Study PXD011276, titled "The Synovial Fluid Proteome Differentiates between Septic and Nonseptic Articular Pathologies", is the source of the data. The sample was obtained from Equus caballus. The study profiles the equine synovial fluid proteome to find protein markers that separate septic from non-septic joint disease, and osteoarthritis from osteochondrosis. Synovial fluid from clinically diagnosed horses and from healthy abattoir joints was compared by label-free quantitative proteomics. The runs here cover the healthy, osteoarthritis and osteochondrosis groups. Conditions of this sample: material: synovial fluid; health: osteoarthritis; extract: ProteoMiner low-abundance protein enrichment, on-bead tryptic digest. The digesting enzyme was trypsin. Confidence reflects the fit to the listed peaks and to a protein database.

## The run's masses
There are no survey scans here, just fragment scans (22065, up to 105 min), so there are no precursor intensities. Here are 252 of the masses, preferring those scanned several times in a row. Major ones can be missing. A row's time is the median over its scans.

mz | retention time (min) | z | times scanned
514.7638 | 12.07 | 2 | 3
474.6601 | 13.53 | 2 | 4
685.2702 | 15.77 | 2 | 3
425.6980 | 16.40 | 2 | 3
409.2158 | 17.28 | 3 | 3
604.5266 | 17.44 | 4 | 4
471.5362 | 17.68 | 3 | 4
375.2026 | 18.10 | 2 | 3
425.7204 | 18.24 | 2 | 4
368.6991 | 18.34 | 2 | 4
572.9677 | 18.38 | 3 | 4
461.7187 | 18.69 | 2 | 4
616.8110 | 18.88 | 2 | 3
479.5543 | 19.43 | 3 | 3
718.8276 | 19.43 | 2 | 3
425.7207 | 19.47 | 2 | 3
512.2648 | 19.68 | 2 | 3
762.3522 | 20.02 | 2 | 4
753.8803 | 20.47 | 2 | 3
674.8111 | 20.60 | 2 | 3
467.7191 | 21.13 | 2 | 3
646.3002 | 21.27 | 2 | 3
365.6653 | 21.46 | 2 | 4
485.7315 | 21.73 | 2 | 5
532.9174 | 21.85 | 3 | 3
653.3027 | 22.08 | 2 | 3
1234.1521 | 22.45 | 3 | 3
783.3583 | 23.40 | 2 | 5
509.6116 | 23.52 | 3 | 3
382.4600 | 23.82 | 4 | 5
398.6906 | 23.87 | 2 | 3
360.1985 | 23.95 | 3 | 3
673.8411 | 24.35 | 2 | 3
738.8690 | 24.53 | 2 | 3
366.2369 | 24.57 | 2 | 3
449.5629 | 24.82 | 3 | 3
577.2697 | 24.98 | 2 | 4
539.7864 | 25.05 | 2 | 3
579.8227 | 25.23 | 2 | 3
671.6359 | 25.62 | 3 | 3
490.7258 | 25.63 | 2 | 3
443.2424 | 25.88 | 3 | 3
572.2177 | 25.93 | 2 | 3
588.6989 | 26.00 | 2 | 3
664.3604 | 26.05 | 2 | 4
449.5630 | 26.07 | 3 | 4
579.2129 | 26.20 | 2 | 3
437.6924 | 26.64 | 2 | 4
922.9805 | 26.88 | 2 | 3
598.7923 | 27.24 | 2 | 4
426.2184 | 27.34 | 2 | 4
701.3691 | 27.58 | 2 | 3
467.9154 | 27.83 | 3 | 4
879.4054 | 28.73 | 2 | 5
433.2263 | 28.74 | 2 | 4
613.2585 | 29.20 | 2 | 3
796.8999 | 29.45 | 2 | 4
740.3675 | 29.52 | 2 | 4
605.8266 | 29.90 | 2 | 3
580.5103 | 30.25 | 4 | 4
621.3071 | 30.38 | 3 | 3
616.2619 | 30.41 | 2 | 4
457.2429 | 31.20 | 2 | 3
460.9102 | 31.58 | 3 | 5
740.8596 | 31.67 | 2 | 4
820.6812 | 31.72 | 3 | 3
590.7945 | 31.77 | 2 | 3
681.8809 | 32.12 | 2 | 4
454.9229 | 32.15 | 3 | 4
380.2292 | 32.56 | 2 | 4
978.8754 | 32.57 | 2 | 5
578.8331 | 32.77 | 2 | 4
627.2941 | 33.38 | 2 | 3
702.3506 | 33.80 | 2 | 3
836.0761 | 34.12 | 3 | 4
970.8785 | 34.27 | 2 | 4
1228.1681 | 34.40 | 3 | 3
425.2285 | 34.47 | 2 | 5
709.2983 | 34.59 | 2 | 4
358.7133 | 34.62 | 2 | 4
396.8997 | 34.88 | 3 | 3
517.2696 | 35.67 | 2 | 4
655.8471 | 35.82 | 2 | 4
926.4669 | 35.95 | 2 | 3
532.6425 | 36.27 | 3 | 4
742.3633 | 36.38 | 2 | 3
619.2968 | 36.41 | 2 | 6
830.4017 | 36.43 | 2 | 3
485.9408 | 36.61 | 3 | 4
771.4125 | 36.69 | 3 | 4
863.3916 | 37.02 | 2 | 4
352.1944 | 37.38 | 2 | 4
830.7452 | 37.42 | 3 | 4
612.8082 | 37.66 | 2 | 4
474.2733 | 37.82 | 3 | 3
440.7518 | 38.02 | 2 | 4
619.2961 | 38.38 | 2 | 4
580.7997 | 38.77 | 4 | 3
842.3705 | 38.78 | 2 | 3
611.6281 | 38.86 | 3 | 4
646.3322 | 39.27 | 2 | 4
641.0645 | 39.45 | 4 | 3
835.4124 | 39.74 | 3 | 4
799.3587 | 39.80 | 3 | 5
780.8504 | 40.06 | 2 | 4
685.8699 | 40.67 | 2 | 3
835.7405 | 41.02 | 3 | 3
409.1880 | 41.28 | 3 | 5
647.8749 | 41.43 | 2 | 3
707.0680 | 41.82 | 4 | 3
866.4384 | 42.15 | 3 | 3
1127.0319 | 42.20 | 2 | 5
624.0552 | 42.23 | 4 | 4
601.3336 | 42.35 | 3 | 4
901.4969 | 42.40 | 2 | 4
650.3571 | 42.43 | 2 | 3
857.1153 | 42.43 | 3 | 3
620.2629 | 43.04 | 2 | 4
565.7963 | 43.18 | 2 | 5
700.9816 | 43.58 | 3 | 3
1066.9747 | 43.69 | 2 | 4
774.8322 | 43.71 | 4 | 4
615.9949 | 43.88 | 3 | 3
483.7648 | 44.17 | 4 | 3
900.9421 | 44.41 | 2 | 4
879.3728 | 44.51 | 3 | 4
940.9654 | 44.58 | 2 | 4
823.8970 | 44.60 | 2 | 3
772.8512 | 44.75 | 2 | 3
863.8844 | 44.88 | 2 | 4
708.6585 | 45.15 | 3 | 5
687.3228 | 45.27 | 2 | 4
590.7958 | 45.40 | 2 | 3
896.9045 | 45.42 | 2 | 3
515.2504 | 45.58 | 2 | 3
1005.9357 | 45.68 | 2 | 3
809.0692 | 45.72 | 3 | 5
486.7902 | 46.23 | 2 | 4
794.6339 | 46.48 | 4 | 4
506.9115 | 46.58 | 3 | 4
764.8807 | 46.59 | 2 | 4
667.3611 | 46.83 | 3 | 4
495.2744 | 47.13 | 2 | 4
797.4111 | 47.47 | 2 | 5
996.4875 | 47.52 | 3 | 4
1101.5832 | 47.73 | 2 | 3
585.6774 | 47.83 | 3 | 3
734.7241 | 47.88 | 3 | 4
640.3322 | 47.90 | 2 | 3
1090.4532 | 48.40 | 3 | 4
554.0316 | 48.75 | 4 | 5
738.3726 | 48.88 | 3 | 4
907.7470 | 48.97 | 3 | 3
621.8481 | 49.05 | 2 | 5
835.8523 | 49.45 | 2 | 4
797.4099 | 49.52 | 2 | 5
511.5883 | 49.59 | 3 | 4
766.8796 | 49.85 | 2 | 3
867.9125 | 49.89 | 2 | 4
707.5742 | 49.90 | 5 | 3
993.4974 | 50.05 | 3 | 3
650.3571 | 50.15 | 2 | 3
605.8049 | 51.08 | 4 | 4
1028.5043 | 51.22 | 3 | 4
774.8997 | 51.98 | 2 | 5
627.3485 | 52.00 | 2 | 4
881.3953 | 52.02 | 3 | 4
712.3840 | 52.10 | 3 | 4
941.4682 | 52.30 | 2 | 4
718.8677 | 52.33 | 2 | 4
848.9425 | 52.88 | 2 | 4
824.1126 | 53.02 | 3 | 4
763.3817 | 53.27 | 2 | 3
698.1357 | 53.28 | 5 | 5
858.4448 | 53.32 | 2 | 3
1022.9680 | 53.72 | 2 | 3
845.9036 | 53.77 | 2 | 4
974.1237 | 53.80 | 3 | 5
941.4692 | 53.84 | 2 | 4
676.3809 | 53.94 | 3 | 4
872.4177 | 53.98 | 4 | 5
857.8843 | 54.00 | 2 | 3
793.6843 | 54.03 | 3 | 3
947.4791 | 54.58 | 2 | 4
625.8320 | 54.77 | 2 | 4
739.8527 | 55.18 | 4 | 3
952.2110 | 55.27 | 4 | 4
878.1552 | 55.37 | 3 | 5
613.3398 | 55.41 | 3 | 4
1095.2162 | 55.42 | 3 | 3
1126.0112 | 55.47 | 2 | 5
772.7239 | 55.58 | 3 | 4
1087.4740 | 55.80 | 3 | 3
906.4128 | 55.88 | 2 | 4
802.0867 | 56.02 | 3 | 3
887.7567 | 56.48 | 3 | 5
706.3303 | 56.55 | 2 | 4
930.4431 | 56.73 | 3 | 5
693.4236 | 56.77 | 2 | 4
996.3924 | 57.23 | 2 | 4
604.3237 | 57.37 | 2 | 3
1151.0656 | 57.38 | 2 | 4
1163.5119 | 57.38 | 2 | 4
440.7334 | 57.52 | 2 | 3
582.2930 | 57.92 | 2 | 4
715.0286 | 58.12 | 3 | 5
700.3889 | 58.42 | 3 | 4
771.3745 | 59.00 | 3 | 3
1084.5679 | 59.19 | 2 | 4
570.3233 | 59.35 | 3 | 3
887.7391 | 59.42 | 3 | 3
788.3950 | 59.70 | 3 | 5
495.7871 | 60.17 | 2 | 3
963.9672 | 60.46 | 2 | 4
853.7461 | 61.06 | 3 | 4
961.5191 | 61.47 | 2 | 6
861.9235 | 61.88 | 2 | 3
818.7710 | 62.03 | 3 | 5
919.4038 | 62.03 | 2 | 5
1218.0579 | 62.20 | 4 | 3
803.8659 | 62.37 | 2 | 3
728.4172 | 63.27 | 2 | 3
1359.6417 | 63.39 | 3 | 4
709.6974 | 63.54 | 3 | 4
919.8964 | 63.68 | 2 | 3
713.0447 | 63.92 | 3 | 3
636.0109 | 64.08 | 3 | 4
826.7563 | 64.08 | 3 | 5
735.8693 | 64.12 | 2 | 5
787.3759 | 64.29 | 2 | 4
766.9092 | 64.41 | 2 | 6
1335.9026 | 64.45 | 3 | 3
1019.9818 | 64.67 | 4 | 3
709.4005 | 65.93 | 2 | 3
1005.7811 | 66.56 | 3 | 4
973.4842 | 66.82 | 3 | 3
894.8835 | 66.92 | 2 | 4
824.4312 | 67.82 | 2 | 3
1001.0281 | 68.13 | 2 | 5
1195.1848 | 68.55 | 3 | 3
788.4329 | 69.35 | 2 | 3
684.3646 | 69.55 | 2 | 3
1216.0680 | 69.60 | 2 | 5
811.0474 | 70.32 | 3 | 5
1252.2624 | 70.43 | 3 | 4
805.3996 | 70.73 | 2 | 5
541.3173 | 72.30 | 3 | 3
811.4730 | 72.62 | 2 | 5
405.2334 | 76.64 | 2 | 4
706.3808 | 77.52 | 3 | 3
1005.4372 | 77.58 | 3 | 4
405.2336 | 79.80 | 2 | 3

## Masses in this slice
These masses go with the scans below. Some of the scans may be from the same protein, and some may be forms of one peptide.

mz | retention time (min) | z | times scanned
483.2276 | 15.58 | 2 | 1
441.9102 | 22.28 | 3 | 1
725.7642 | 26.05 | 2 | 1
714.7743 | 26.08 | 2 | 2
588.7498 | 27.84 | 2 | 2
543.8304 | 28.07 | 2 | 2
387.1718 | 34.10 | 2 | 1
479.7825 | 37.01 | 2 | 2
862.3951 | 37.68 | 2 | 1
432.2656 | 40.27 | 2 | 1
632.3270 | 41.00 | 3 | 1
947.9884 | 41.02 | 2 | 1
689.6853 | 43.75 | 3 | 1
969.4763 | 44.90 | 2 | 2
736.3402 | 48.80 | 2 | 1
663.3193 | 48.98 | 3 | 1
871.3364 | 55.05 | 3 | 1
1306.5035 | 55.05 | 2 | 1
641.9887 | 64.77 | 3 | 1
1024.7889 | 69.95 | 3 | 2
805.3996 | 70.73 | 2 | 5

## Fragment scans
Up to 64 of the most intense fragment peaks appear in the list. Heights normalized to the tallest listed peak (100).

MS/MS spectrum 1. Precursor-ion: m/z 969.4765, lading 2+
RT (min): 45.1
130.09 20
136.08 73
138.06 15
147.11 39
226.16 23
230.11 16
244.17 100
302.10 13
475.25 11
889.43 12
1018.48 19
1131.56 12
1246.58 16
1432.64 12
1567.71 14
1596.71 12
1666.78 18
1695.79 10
Shortlist:
  [+57.0215]-RPC[+57.0215]FSALELDEGYVPK, very weak
Ion assignments: 130.09 = y1-NH3, 136.08 = Y immonium, 147.11 = y1, 226.16 = y2-H2O, 244.17 = y2, 302.10 = internal-DEG, 889.43 = b7, 1018.48 = b8, 1131.56 = b9, 1246.58 = b10, 1432.64 = b12

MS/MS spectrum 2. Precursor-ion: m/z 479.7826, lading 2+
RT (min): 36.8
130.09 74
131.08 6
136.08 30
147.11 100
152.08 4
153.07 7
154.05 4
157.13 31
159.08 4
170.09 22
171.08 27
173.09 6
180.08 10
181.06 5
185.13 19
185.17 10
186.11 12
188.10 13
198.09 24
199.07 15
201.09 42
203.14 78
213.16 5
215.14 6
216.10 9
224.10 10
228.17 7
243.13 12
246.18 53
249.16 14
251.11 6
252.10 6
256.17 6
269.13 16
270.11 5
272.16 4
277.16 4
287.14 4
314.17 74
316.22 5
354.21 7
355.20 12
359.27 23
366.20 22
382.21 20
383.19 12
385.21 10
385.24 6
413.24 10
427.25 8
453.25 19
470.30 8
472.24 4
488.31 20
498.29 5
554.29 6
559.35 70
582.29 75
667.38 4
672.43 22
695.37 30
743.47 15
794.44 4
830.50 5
Shortlist:
  QSALAELVK, very strong
Ion assignments: 130.09 = y1-NH3, 131.08 = internal-SA-CO, 147.11 = y1, 157.13 = internal-AL-CO, 159.08 = internal-SA, 173.09 = internal-AE-CO, 185.13 = internal-AL, 185.17 = internal-LV-CO, 188.10 = a2, 198.09 = b2-H2O, 199.07 = b2-NH3, 201.09 = internal-AE, 213.16 = internal-LV, 215.14 = internal-EL-CO, 216.10 = b2, 228.17 = y2-H2O, 243.13 = internal-EL, 246.18 = y2, 256.17 = internal-ALA, 269.13 = b3-H2O, 270.11 = b3-NH3, 272.16 = internal-SAL, 287.14 = b3, 314.17 = internal-LAE, 359.27 = y3, 382.21 = b4-H2O, 383.19 = b4-NH3, 385.21 = internal-ALAE, 413.24 = internal-AELV, 427.25 = internal-LAEL, 453.25 = b5-H2O, 470.30 = y4-H2O, 488.31 = y4, 559.35 = y5, 582.29 = b6-H2O, 672.43 = y6, 695.37 = b7-H2O, 743.47 = y7, 794.44 = b8-H2O, 830.50 = y8

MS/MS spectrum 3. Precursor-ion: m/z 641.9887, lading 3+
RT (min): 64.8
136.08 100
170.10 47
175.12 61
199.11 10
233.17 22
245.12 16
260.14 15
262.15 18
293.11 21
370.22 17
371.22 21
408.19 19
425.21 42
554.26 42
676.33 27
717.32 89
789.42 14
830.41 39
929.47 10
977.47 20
Shortlist:
  DAKDVFLGTFLYEYSR, very strong
Ion assignments: 136.08 = Y immonium, 175.12 = y1, 245.12 = y2-NH3, 262.15 = y2, 293.11 = internal-YE, 408.19 = y3-NH3, 425.21 = y3, 554.26 = y4, 676.33 = b6, 717.32 = y5, 789.42 = b7, 830.41 = y6, 929.47 = b9-H2O, 977.47 = y7

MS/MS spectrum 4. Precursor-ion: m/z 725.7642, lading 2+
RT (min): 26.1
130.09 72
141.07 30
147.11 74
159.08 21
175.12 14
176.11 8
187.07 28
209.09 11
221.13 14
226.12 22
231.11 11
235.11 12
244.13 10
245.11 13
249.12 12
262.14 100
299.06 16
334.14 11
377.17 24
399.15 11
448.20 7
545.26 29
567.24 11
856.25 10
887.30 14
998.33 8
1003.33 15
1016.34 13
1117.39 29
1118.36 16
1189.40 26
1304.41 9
Shortlist:
  ADFTEC[+57.0215]C[+57.0215]PADDK + a sodium ion in place of a proton (+21.982 Da) (site open), strong
Ion assignments: 130.09 = y1-NH3, 147.11 = y1, 159.08 = a2, 187.07 = b2, 221.13 = internal-FT-CO, 231.11 = internal-FT-H2O, 244.13 = y2-H2O, 245.11 = y2-NH3, 249.12 = internal-FT, 262.14 = y2, 334.14 = b3, 377.17 = y3, 399.15 = internal-PADD, 448.20 = y4, 545.26 = y5, 998.33 = y8-H2O, 1003.33 = b8, 1016.34 = y8, 1117.39 = y9, 1189.40 = b10, 1304.41 = b11

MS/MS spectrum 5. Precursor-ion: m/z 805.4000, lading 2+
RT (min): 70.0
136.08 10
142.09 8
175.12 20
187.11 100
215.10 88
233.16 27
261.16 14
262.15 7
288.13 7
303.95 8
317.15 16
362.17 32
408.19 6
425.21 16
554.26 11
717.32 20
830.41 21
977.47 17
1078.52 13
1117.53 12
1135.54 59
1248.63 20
Against scan 3, the neutral mass is about 314.16 Da lighter. Recurring here: scan 3's y1, y2, y3, y4, y5, y6 and y7. Shifted by that mass: scan 3's b6 to 362.17 (b3 here).
Shortlist:
  DVFLGTFLYEYSR, very strong
Ion assignments: 136.08 = Y immonium, 175.12 = y1, 187.11 = a2, 215.10 = b2, 233.16 = internal-FL-CO, 261.16 = internal-FL, 262.15 = y2, 362.17 = b3, 408.19 = y3-NH3, 425.21 = y3, 554.26 = y4, 717.32 = y5, 830.41 = y6, 977.47 = y7, 1078.52 = y8, 1117.53 = y9-H2O, 1135.54 = y9, 1248.63 = y10

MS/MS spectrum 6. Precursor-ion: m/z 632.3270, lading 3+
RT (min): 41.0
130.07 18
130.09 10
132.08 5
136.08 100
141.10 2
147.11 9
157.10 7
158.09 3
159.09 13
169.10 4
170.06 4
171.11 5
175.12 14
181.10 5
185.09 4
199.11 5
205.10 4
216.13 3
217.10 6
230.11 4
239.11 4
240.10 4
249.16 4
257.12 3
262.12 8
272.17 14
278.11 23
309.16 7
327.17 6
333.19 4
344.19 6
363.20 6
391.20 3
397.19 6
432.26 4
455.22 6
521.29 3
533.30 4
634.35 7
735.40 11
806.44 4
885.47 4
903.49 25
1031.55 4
Shortlist:
  GGYIFPTQQPATTTVASR, very strong
Ion assignments: 136.08 = Y immonium, 141.10 = internal-PA-CO, 158.09 = y1-NH3, 169.10 = internal-PA, 171.11 = internal-VA, 175.12 = y1, 181.10 = internal-PT-H2O, 199.11 = internal-PT, 230.11 = internal-TQ, 257.12 = internal-QQ, 278.11 = b3, 309.16 = internal-PTQ-H2O, 327.17 = internal-PTQ, 333.19 = y3, 363.20 = a4, 391.20 = b4, 432.26 = y4, 455.22 = internal-PTQQ, 533.30 = y5, 634.35 = y6, 735.40 = y7, 806.44 = y8, 885.47 = y9-H2O, 903.49 = y9, 1031.55 = y10

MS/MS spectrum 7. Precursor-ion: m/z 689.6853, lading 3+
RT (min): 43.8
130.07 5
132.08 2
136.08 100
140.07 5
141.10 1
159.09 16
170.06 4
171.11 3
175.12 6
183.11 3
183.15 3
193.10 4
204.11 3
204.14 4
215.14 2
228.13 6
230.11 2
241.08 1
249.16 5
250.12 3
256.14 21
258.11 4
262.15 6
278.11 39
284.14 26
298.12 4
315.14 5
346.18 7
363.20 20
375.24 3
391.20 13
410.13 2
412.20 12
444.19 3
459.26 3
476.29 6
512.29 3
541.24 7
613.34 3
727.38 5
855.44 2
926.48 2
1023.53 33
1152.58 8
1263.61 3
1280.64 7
Shortlist:
  GGYILPWQEPAQNTHLSR, very strong
Ion assignments: 136.08 = Y immonium, 159.09 = W immonium, 175.12 = y1, 230.11 = internal-QE-CO, 250.12 = a3, 256.14 = internal-PW-CO, 258.11 = internal-QE, 262.15 = y2, 278.11 = b3, 284.14 = internal-PW, 315.14 = internal-WQ, 363.20 = a4, 375.24 = y3, 391.20 = b4, 412.20 = internal-PWQ, 444.19 = internal-WQE, 512.29 = y4, 541.24 = internal-PWQE, 613.34 = y5, 727.38 = y6, 855.44 = y7, 926.48 = y8, 1023.53 = y9, 1152.58 = y10, 1263.61 = y11-NH3, 1280.64 = y11

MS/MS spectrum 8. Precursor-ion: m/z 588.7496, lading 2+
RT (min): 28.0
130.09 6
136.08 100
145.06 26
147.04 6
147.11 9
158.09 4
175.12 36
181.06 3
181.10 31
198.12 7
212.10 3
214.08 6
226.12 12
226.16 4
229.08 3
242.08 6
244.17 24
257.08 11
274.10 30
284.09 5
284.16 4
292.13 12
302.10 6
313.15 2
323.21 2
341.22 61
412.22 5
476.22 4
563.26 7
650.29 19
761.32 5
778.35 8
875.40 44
Shortlist: no peptide assigned

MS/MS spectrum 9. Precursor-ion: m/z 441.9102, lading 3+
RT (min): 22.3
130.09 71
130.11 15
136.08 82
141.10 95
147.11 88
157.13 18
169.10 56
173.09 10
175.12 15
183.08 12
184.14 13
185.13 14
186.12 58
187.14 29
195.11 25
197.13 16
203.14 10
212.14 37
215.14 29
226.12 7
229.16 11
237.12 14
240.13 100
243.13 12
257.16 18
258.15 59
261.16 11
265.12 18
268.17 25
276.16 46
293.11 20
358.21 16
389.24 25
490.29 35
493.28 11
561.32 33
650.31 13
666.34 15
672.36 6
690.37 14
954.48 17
Shortlist: unidentified

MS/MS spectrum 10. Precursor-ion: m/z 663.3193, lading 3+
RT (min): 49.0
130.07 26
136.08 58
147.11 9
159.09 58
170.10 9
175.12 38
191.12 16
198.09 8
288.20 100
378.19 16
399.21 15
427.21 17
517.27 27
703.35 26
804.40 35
Shortlist:
  FAAHWLGDNTATWNDLR, strong
Ion assignments: 159.09 = W immonium, 175.12 = y1, 191.12 = a2, 288.20 = y2, 399.21 = a4, 427.21 = b4, 517.27 = y4, 703.35 = y5, 804.40 = y6

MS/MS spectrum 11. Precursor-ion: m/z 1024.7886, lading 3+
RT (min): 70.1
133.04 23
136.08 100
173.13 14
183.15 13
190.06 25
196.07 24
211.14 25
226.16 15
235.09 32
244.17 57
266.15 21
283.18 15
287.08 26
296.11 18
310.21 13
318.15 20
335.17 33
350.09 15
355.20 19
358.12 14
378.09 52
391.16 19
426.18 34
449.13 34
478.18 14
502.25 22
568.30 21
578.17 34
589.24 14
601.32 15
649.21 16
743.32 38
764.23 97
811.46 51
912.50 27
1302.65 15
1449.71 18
Shortlist:
  [+57.0215]-C[+57.0215]C[+57.0215]AEADPPAC[+57.0215]YATVFDQFTPLVEEPK, weak
Ion assignments: 133.04 = C(cam) immonium, 136.08 = Y immonium, 183.15 = internal-PL-CO, 190.06 = a1, 211.14 = internal-PL, 226.16 = y2-H2O, 244.17 = y2, 266.15 = internal-PPA, 310.21 = internal-PLV, 350.09 = a2, 355.20 = y3-H2O, 378.09 = b2, 391.16 = internal-FDQ, 426.18 = internal-PPAC[+57.0215], 449.13 = b3, 502.25 = y4, 568.30 = internal-PLVEE, 578.17 = b4, 589.24 = internal-PPAC[+57.0215]Y, 601.32 = y5, 649.21 = b5, 764.23 = b6, 811.46 = y7, 912.50 = y8, 1302.65 = y11, 1449.71 = y12

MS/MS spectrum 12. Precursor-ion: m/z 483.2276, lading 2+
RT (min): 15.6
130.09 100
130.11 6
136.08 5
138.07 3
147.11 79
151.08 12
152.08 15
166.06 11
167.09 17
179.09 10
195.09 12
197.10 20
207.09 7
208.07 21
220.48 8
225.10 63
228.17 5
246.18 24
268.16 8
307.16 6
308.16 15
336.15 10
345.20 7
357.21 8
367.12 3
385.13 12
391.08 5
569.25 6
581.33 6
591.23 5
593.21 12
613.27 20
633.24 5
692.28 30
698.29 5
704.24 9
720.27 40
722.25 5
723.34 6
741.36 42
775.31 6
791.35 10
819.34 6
Shortlist:
  SHC[+57.0215]IAEVK with a sodium ion in place of a proton (+21.982 Da) (unlocalised), strong
Ion assignments: 130.09 = y1-NH3, 147.11 = y1, 197.10 = a2, 207.09 = b2-H2O, 225.10 = b2, 228.17 = y2-H2O, 246.18 = y2, 336.15 = internal-IAE[+21.9819], 367.12 = b3-H2O, 385.13 = b3, 569.25 = b5, 581.33 = y5, 692.28 = a6, 720.27 = b6, 723.34 = y6-H2O, 741.36 = y6, 791.35 = a7, 819.34 = b7

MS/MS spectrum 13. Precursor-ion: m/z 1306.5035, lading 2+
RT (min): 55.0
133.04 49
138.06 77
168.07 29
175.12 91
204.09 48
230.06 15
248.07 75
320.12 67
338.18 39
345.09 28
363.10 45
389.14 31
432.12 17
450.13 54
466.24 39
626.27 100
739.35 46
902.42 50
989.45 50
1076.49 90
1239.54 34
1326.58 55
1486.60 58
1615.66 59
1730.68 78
Shortlist:
  DGFSC[+57.0215]SDIDEC[+57.0215]SYSSYLC[+57.0215]QYR, very strong
Ion assignments: 133.04 = C(cam) immonium, 175.12 = y1, 230.06 = internal-SC[+57.0215]-H2O, 248.07 = internal-SC[+57.0215], 320.12 = b3, 338.18 = y2, 345.09 = internal-C[+57.0215]SD-H2O, 363.10 = internal-C[+57.0215]SD, 389.14 = b4-H2O, 450.13 = internal-SC[+57.0215]SD, 466.24 = y3, 626.27 = y4, 739.35 = y5, 902.42 = y6, 989.45 = y7, 1076.49 = y8, 1239.54 = y9, 1326.58 = y10, 1486.60 = y11, 1615.66 = y12, 1730.68 = y13

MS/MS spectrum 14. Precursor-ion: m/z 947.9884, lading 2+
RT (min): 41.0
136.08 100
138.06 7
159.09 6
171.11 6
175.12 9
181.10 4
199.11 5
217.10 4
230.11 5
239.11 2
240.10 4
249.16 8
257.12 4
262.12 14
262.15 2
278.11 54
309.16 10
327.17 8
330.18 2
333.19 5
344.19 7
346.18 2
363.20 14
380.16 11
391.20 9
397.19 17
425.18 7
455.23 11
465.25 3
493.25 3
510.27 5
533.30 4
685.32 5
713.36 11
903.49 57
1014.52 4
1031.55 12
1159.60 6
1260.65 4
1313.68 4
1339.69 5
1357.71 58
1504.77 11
The same neutral mass as scan 6, at another charge and at about the same time. The peaks in common include that scan's b3, b4, y1, y3, y5, y9 and y10.
Shortlist:
  GGYIFPTQQPATTTVASR, very strong
Ion assignments: 136.08 = Y immonium, 171.11 = internal-VA, 175.12 = y1, 181.10 = internal-PT-H2O, 199.11 = internal-PT, 230.11 = internal-TQ, 257.12 = internal-QQ, 262.15 = y2, 278.11 = b3, 309.16 = internal-PTQ-H2O, 327.17 = internal-PTQ, 333.19 = y3, 346.18 = internal-FPT, 363.20 = a4, 391.20 = b4, 455.23 = internal-PTQQ, 533.30 = y5, 903.49 = y9, 1014.52 = y10-NH3, 1031.55 = y10, 1159.60 = y11, 1260.65 = y12, 1339.69 = y13-H2O, 1357.71 = y13, 1504.77 = y14

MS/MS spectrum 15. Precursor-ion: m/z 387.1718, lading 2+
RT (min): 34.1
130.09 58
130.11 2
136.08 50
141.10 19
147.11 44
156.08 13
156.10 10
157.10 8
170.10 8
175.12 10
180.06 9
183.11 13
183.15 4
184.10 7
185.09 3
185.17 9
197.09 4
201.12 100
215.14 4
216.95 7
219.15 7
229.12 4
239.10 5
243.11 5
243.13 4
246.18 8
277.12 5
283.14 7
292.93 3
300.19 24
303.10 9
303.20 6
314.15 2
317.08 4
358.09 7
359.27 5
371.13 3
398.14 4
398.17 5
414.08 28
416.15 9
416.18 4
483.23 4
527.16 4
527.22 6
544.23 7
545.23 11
Shortlist: not identified

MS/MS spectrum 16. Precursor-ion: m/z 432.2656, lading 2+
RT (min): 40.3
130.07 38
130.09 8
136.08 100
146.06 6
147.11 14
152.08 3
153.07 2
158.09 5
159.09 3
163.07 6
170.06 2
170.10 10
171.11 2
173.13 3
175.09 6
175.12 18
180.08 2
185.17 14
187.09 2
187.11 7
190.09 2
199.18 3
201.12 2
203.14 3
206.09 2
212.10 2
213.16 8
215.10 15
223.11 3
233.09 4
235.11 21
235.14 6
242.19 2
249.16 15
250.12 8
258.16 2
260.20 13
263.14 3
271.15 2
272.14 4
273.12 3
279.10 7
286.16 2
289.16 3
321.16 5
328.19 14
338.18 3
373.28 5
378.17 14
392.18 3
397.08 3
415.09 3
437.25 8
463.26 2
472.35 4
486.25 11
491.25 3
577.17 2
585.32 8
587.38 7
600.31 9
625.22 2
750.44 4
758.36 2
Shortlist:
  LYDVLIK, very strong
Ion assignments: 130.09 = y1-NH3, 136.08 = Y immonium, 147.11 = y1, 242.19 = y2-H2O, 249.16 = a2, 260.20 = y2, 328.19 = internal-DVL, 373.28 = y3, 378.17 = internal-YDV, 392.18 = b3, 463.26 = a4, 472.35 = y4, 491.25 = b4, 587.38 = y5, 750.44 = y6

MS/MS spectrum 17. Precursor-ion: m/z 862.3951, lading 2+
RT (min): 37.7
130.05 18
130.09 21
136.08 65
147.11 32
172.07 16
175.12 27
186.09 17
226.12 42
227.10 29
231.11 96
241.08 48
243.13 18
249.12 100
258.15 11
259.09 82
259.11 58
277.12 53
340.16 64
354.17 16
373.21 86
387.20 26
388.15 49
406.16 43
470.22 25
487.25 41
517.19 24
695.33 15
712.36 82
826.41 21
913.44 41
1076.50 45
Shortlist:
  EFEELYSNPQNPEK, very strong
Ion assignments: 130.09 = y1-NH3, 136.08 = Y immonium, 147.11 = y1, 226.12 = internal-PQ, 227.10 = internal-PE, 241.08 = internal-EE-H2O, 243.13 = internal-EL, 249.12 = a2, 258.15 = y2-H2O, 259.09 = internal-EE, 259.11 = b2-H2O, 277.12 = b2, 340.16 = internal-NPQ, 373.21 = y3, 388.15 = b3-H2O, 406.16 = b3, 470.22 = y4-NH3, 487.25 = y4, 517.19 = b4-H2O, 695.33 = y6-NH3, 712.36 = y6, 826.41 = y7, 913.44 = y8, 1076.50 = y9

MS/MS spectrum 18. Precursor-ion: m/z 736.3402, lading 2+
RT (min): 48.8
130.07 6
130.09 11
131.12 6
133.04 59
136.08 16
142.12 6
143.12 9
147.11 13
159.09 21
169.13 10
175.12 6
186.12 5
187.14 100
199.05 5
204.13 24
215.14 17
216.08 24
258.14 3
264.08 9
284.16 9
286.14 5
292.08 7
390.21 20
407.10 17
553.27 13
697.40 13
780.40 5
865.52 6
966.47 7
Shortlist:
  TLC[+57.0215]MDAVQYWGK, very strong
Ion assignments: 130.09 = y1-NH3, 133.04 = C(cam) immonium, 136.08 = Y immonium, 147.11 = y1, 159.09 = W immonium, 186.12 = y2-H2O, 187.14 = a2, 204.13 = y2, 215.14 = b2, 264.08 = internal-C[+57.0215]M-CO, 286.14 = internal-DAV, 292.08 = internal-C[+57.0215]M, 390.21 = y3, 407.10 = internal-C[+57.0215]MD, 553.27 = y4, 780.40 = y6, 966.47 = y8

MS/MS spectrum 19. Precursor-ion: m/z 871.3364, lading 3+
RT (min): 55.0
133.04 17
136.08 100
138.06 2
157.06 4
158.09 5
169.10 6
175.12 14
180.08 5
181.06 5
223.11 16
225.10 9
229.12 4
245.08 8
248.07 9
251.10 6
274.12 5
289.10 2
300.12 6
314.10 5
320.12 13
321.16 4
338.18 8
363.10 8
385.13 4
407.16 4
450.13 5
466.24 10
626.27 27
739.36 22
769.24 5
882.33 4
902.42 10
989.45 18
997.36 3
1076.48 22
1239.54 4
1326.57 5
Same neutral mass as scan 13, in a different charge state and at about the same time. Recurring here: that scan's y3, y4, y5, y6, y7, y8, y9 and y10.
Shortlist:
  DGFSC[+57.0215]SDIDEC[+57.0215]SYSSYLC[+57.0215]QYR, very strong
Ion assignments: 133.04 = C(cam) immonium, 136.08 = Y immonium, 158.09 = y1-NH3, 175.12 = y1, 223.11 = internal-SY-CO, 229.12 = internal-DI, 245.08 = internal-DE, 248.07 = internal-SC[+57.0215], 251.10 = internal-SY, 274.12 = internal-LC[+57.0215], 289.10 = internal-C[+57.0215]Q, 320.12 = b3, 321.16 = y2-NH3, 338.18 = y2, 363.10 = internal-C[+57.0215]SD, 407.16 = b4, 450.13 = internal-SC[+57.0215]SD, 466.24 = y3, 626.27 = y4, 739.36 = y5, 769.24 = b7, 882.33 = b8, 902.42 = y6, 989.45 = y7, 997.36 = b9, 1076.48 = y8, 1239.54 = y9, 1326.57 = y10

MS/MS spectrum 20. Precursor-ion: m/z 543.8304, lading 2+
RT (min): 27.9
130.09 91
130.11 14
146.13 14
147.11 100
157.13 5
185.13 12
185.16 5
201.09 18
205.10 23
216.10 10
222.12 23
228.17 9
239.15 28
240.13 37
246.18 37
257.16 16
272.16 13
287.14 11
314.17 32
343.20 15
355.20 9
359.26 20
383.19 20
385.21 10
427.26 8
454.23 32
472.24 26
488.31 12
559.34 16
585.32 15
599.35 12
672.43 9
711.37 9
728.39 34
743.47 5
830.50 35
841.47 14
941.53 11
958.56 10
Relative to scan 2, this peptide measures about 128.10 Da heavier. The peaks in common include scan 2's y1, y2, y3, y4, y5, y6, y7 and y8.
Shortlist:
  KQSALAELVK, very strong
Ion assignments: 130.09 = y1-NH3, 147.11 = y1, 157.13 = internal-AL-CO, 185.13 = internal-AL, 201.09 = internal-AE, 216.10 = internal-QS, 228.17 = y2-H2O, 239.15 = b2-H2O, 240.13 = b2-NH3, 246.18 = y2, 257.16 = b2, 272.16 = internal-SAL, 287.14 = internal-QSA, 314.17 = internal-LAE, 343.20 = internal-SALA, 359.26 = y3, 385.21 = internal-ALAE, 427.26 = internal-LAEL, 488.31 = y4, 559.34 = y5, 599.35 = b6, 672.43 = y6, 711.37 = b7-NH3, 728.39 = b7, 743.47 = y7, 830.50 = y8, 841.47 = b8, 941.53 = y9-NH3, 958.56 = y9

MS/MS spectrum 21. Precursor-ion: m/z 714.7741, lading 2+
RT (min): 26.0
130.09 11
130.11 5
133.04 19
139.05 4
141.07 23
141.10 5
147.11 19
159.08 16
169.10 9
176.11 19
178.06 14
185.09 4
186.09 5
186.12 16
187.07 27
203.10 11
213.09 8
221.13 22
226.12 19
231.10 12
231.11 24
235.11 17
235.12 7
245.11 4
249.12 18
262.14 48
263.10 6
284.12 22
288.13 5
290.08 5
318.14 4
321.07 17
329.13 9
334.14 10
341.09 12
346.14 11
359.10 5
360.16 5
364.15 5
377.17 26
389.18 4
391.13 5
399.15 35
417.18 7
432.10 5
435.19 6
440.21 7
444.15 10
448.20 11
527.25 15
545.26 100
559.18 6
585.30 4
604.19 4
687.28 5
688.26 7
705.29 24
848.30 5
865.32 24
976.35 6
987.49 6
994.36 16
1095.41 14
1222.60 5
Against scan 4, the neutral mass is about 21.98 Da lighter. Shared peaks include that scan's b2, b3, y1, y2, y3, y4 and y5. Moved by the same mass: scan 4's y8 to 994.36, y9 to 1095.41.
Shortlist:
  ADFTEC[+57.0215]C[+57.0215]PADDK, very strong
Ion assignments: 130.09 = y1-NH3, 133.04 = C(cam) immonium, 141.10 = internal-PA-CO, 147.11 = y1, 159.08 = a2, 169.10 = internal-PA, 187.07 = b2, 203.10 = internal-TE-CO, 213.09 = internal-TE-H2O, 221.13 = internal-FT-CO, 231.10 = internal-TE, 231.11 = internal-FT-H2O, 235.11 = internal-DF-CO, 245.11 = y2-NH3, 249.12 = internal-FT, 262.14 = y2, 263.10 = internal-DF, 284.12 = internal-PAD, 290.08 = internal-EC[+57.0215], 321.07 = internal-C[+57.0215]C[+57.0215], 329.13 = internal-C[+57.0215]PA, 334.14 = b3, 346.14 = internal-DFT-H2O, 364.15 = internal-DFT, 377.17 = y3, 391.13 = internal-TEC[+57.0215], 399.15 = internal-PADD, 417.18 = b4-H2O, 435.19 = b4, 444.15 = internal-C[+57.0215]PAD, 448.20 = y4, 527.25 = y5-H2O, 545.26 = y5, 687.28 = y6-H2O, 688.26 = y6-NH3, 705.29 = y6, 848.30 = y7-NH3, 865.32 = y7, 976.35 = y8-H2O, 994.36 = y8, 1095.41 = y9

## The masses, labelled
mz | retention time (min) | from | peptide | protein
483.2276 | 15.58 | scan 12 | SHC[+57.0215]IAEVK, carrying a sodium ion in place of a proton (+21.982 Da) at an undetermined site | ALB
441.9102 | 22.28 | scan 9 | unknown | -
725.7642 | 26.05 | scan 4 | ADFTEC[+57.0215]C[+57.0215]PADDK with a sodium ion in place of a proton (+21.982 Da); the site is not settled | ALB
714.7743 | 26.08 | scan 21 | ADFTEC[+57.0215]C[+57.0215]PADDK | ALB
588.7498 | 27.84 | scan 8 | unknown | -
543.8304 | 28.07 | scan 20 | KQSALAELVK | ALB
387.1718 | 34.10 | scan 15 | unknown | -
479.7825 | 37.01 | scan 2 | QSALAELVK | ALB
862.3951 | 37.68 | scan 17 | EFEELYSNPQNPEK | MGAM
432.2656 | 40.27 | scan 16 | LYDVLIK | MGAM
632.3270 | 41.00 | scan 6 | GGYIFPTQQPATTTVASR | MGAM
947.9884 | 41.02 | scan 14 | GGYIFPTQQPATTTVASR | MGAM
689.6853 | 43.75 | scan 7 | GGYILPWQEPAQNTHLSR | MGAM
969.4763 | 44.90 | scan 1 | [+57.0215]-RPC[+57.0215]FSALELDEGYVPK (only a guess) | ALB, if the peptide is right
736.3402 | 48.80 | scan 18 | TLC[+57.0215]MDAVQYWGK | MGAM
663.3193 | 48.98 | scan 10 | FAAHWLGDNTATWNDLR | MGAM
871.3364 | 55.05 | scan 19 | DGFSC[+57.0215]SDIDEC[+57.0215]SYSSYLC[+57.0215]QYR | EFEMP2
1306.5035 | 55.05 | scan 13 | DGFSC[+57.0215]SDIDEC[+57.0215]SYSSYLC[+57.0215]QYR | EFEMP2
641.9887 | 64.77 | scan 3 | DAKDVFLGTFLYEYSR | ALB
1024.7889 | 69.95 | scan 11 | [+57.0215]-C[+57.0215]C[+57.0215]AEADPPAC[+57.0215]YATVFDQFTPLVEEPK (only a guess) | a variant or close relative of ALB, if the peptide is right
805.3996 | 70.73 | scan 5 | DVFLGTFLYEYSR | ALB

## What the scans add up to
- Scans 2, 3, 4, 5, 12, 20 and 21: 6 peptides of Albumin (ALB, P35747). These scans cover residues 186-197, 310-317, 344-359 and 548-557 of its 607 residues. Scans 1 and 11 may belong here too.
- Scans 6, 7, 10, 14, 16, 17 and 18: 6 peptides of Maltase-glucoamylase (MGAM, A0A3Q2LDB5). These scans cover residues 595-606, 649-665, 845-862, 1110-1116, 1425-1438 and 1741-1758 of its 1885 residues.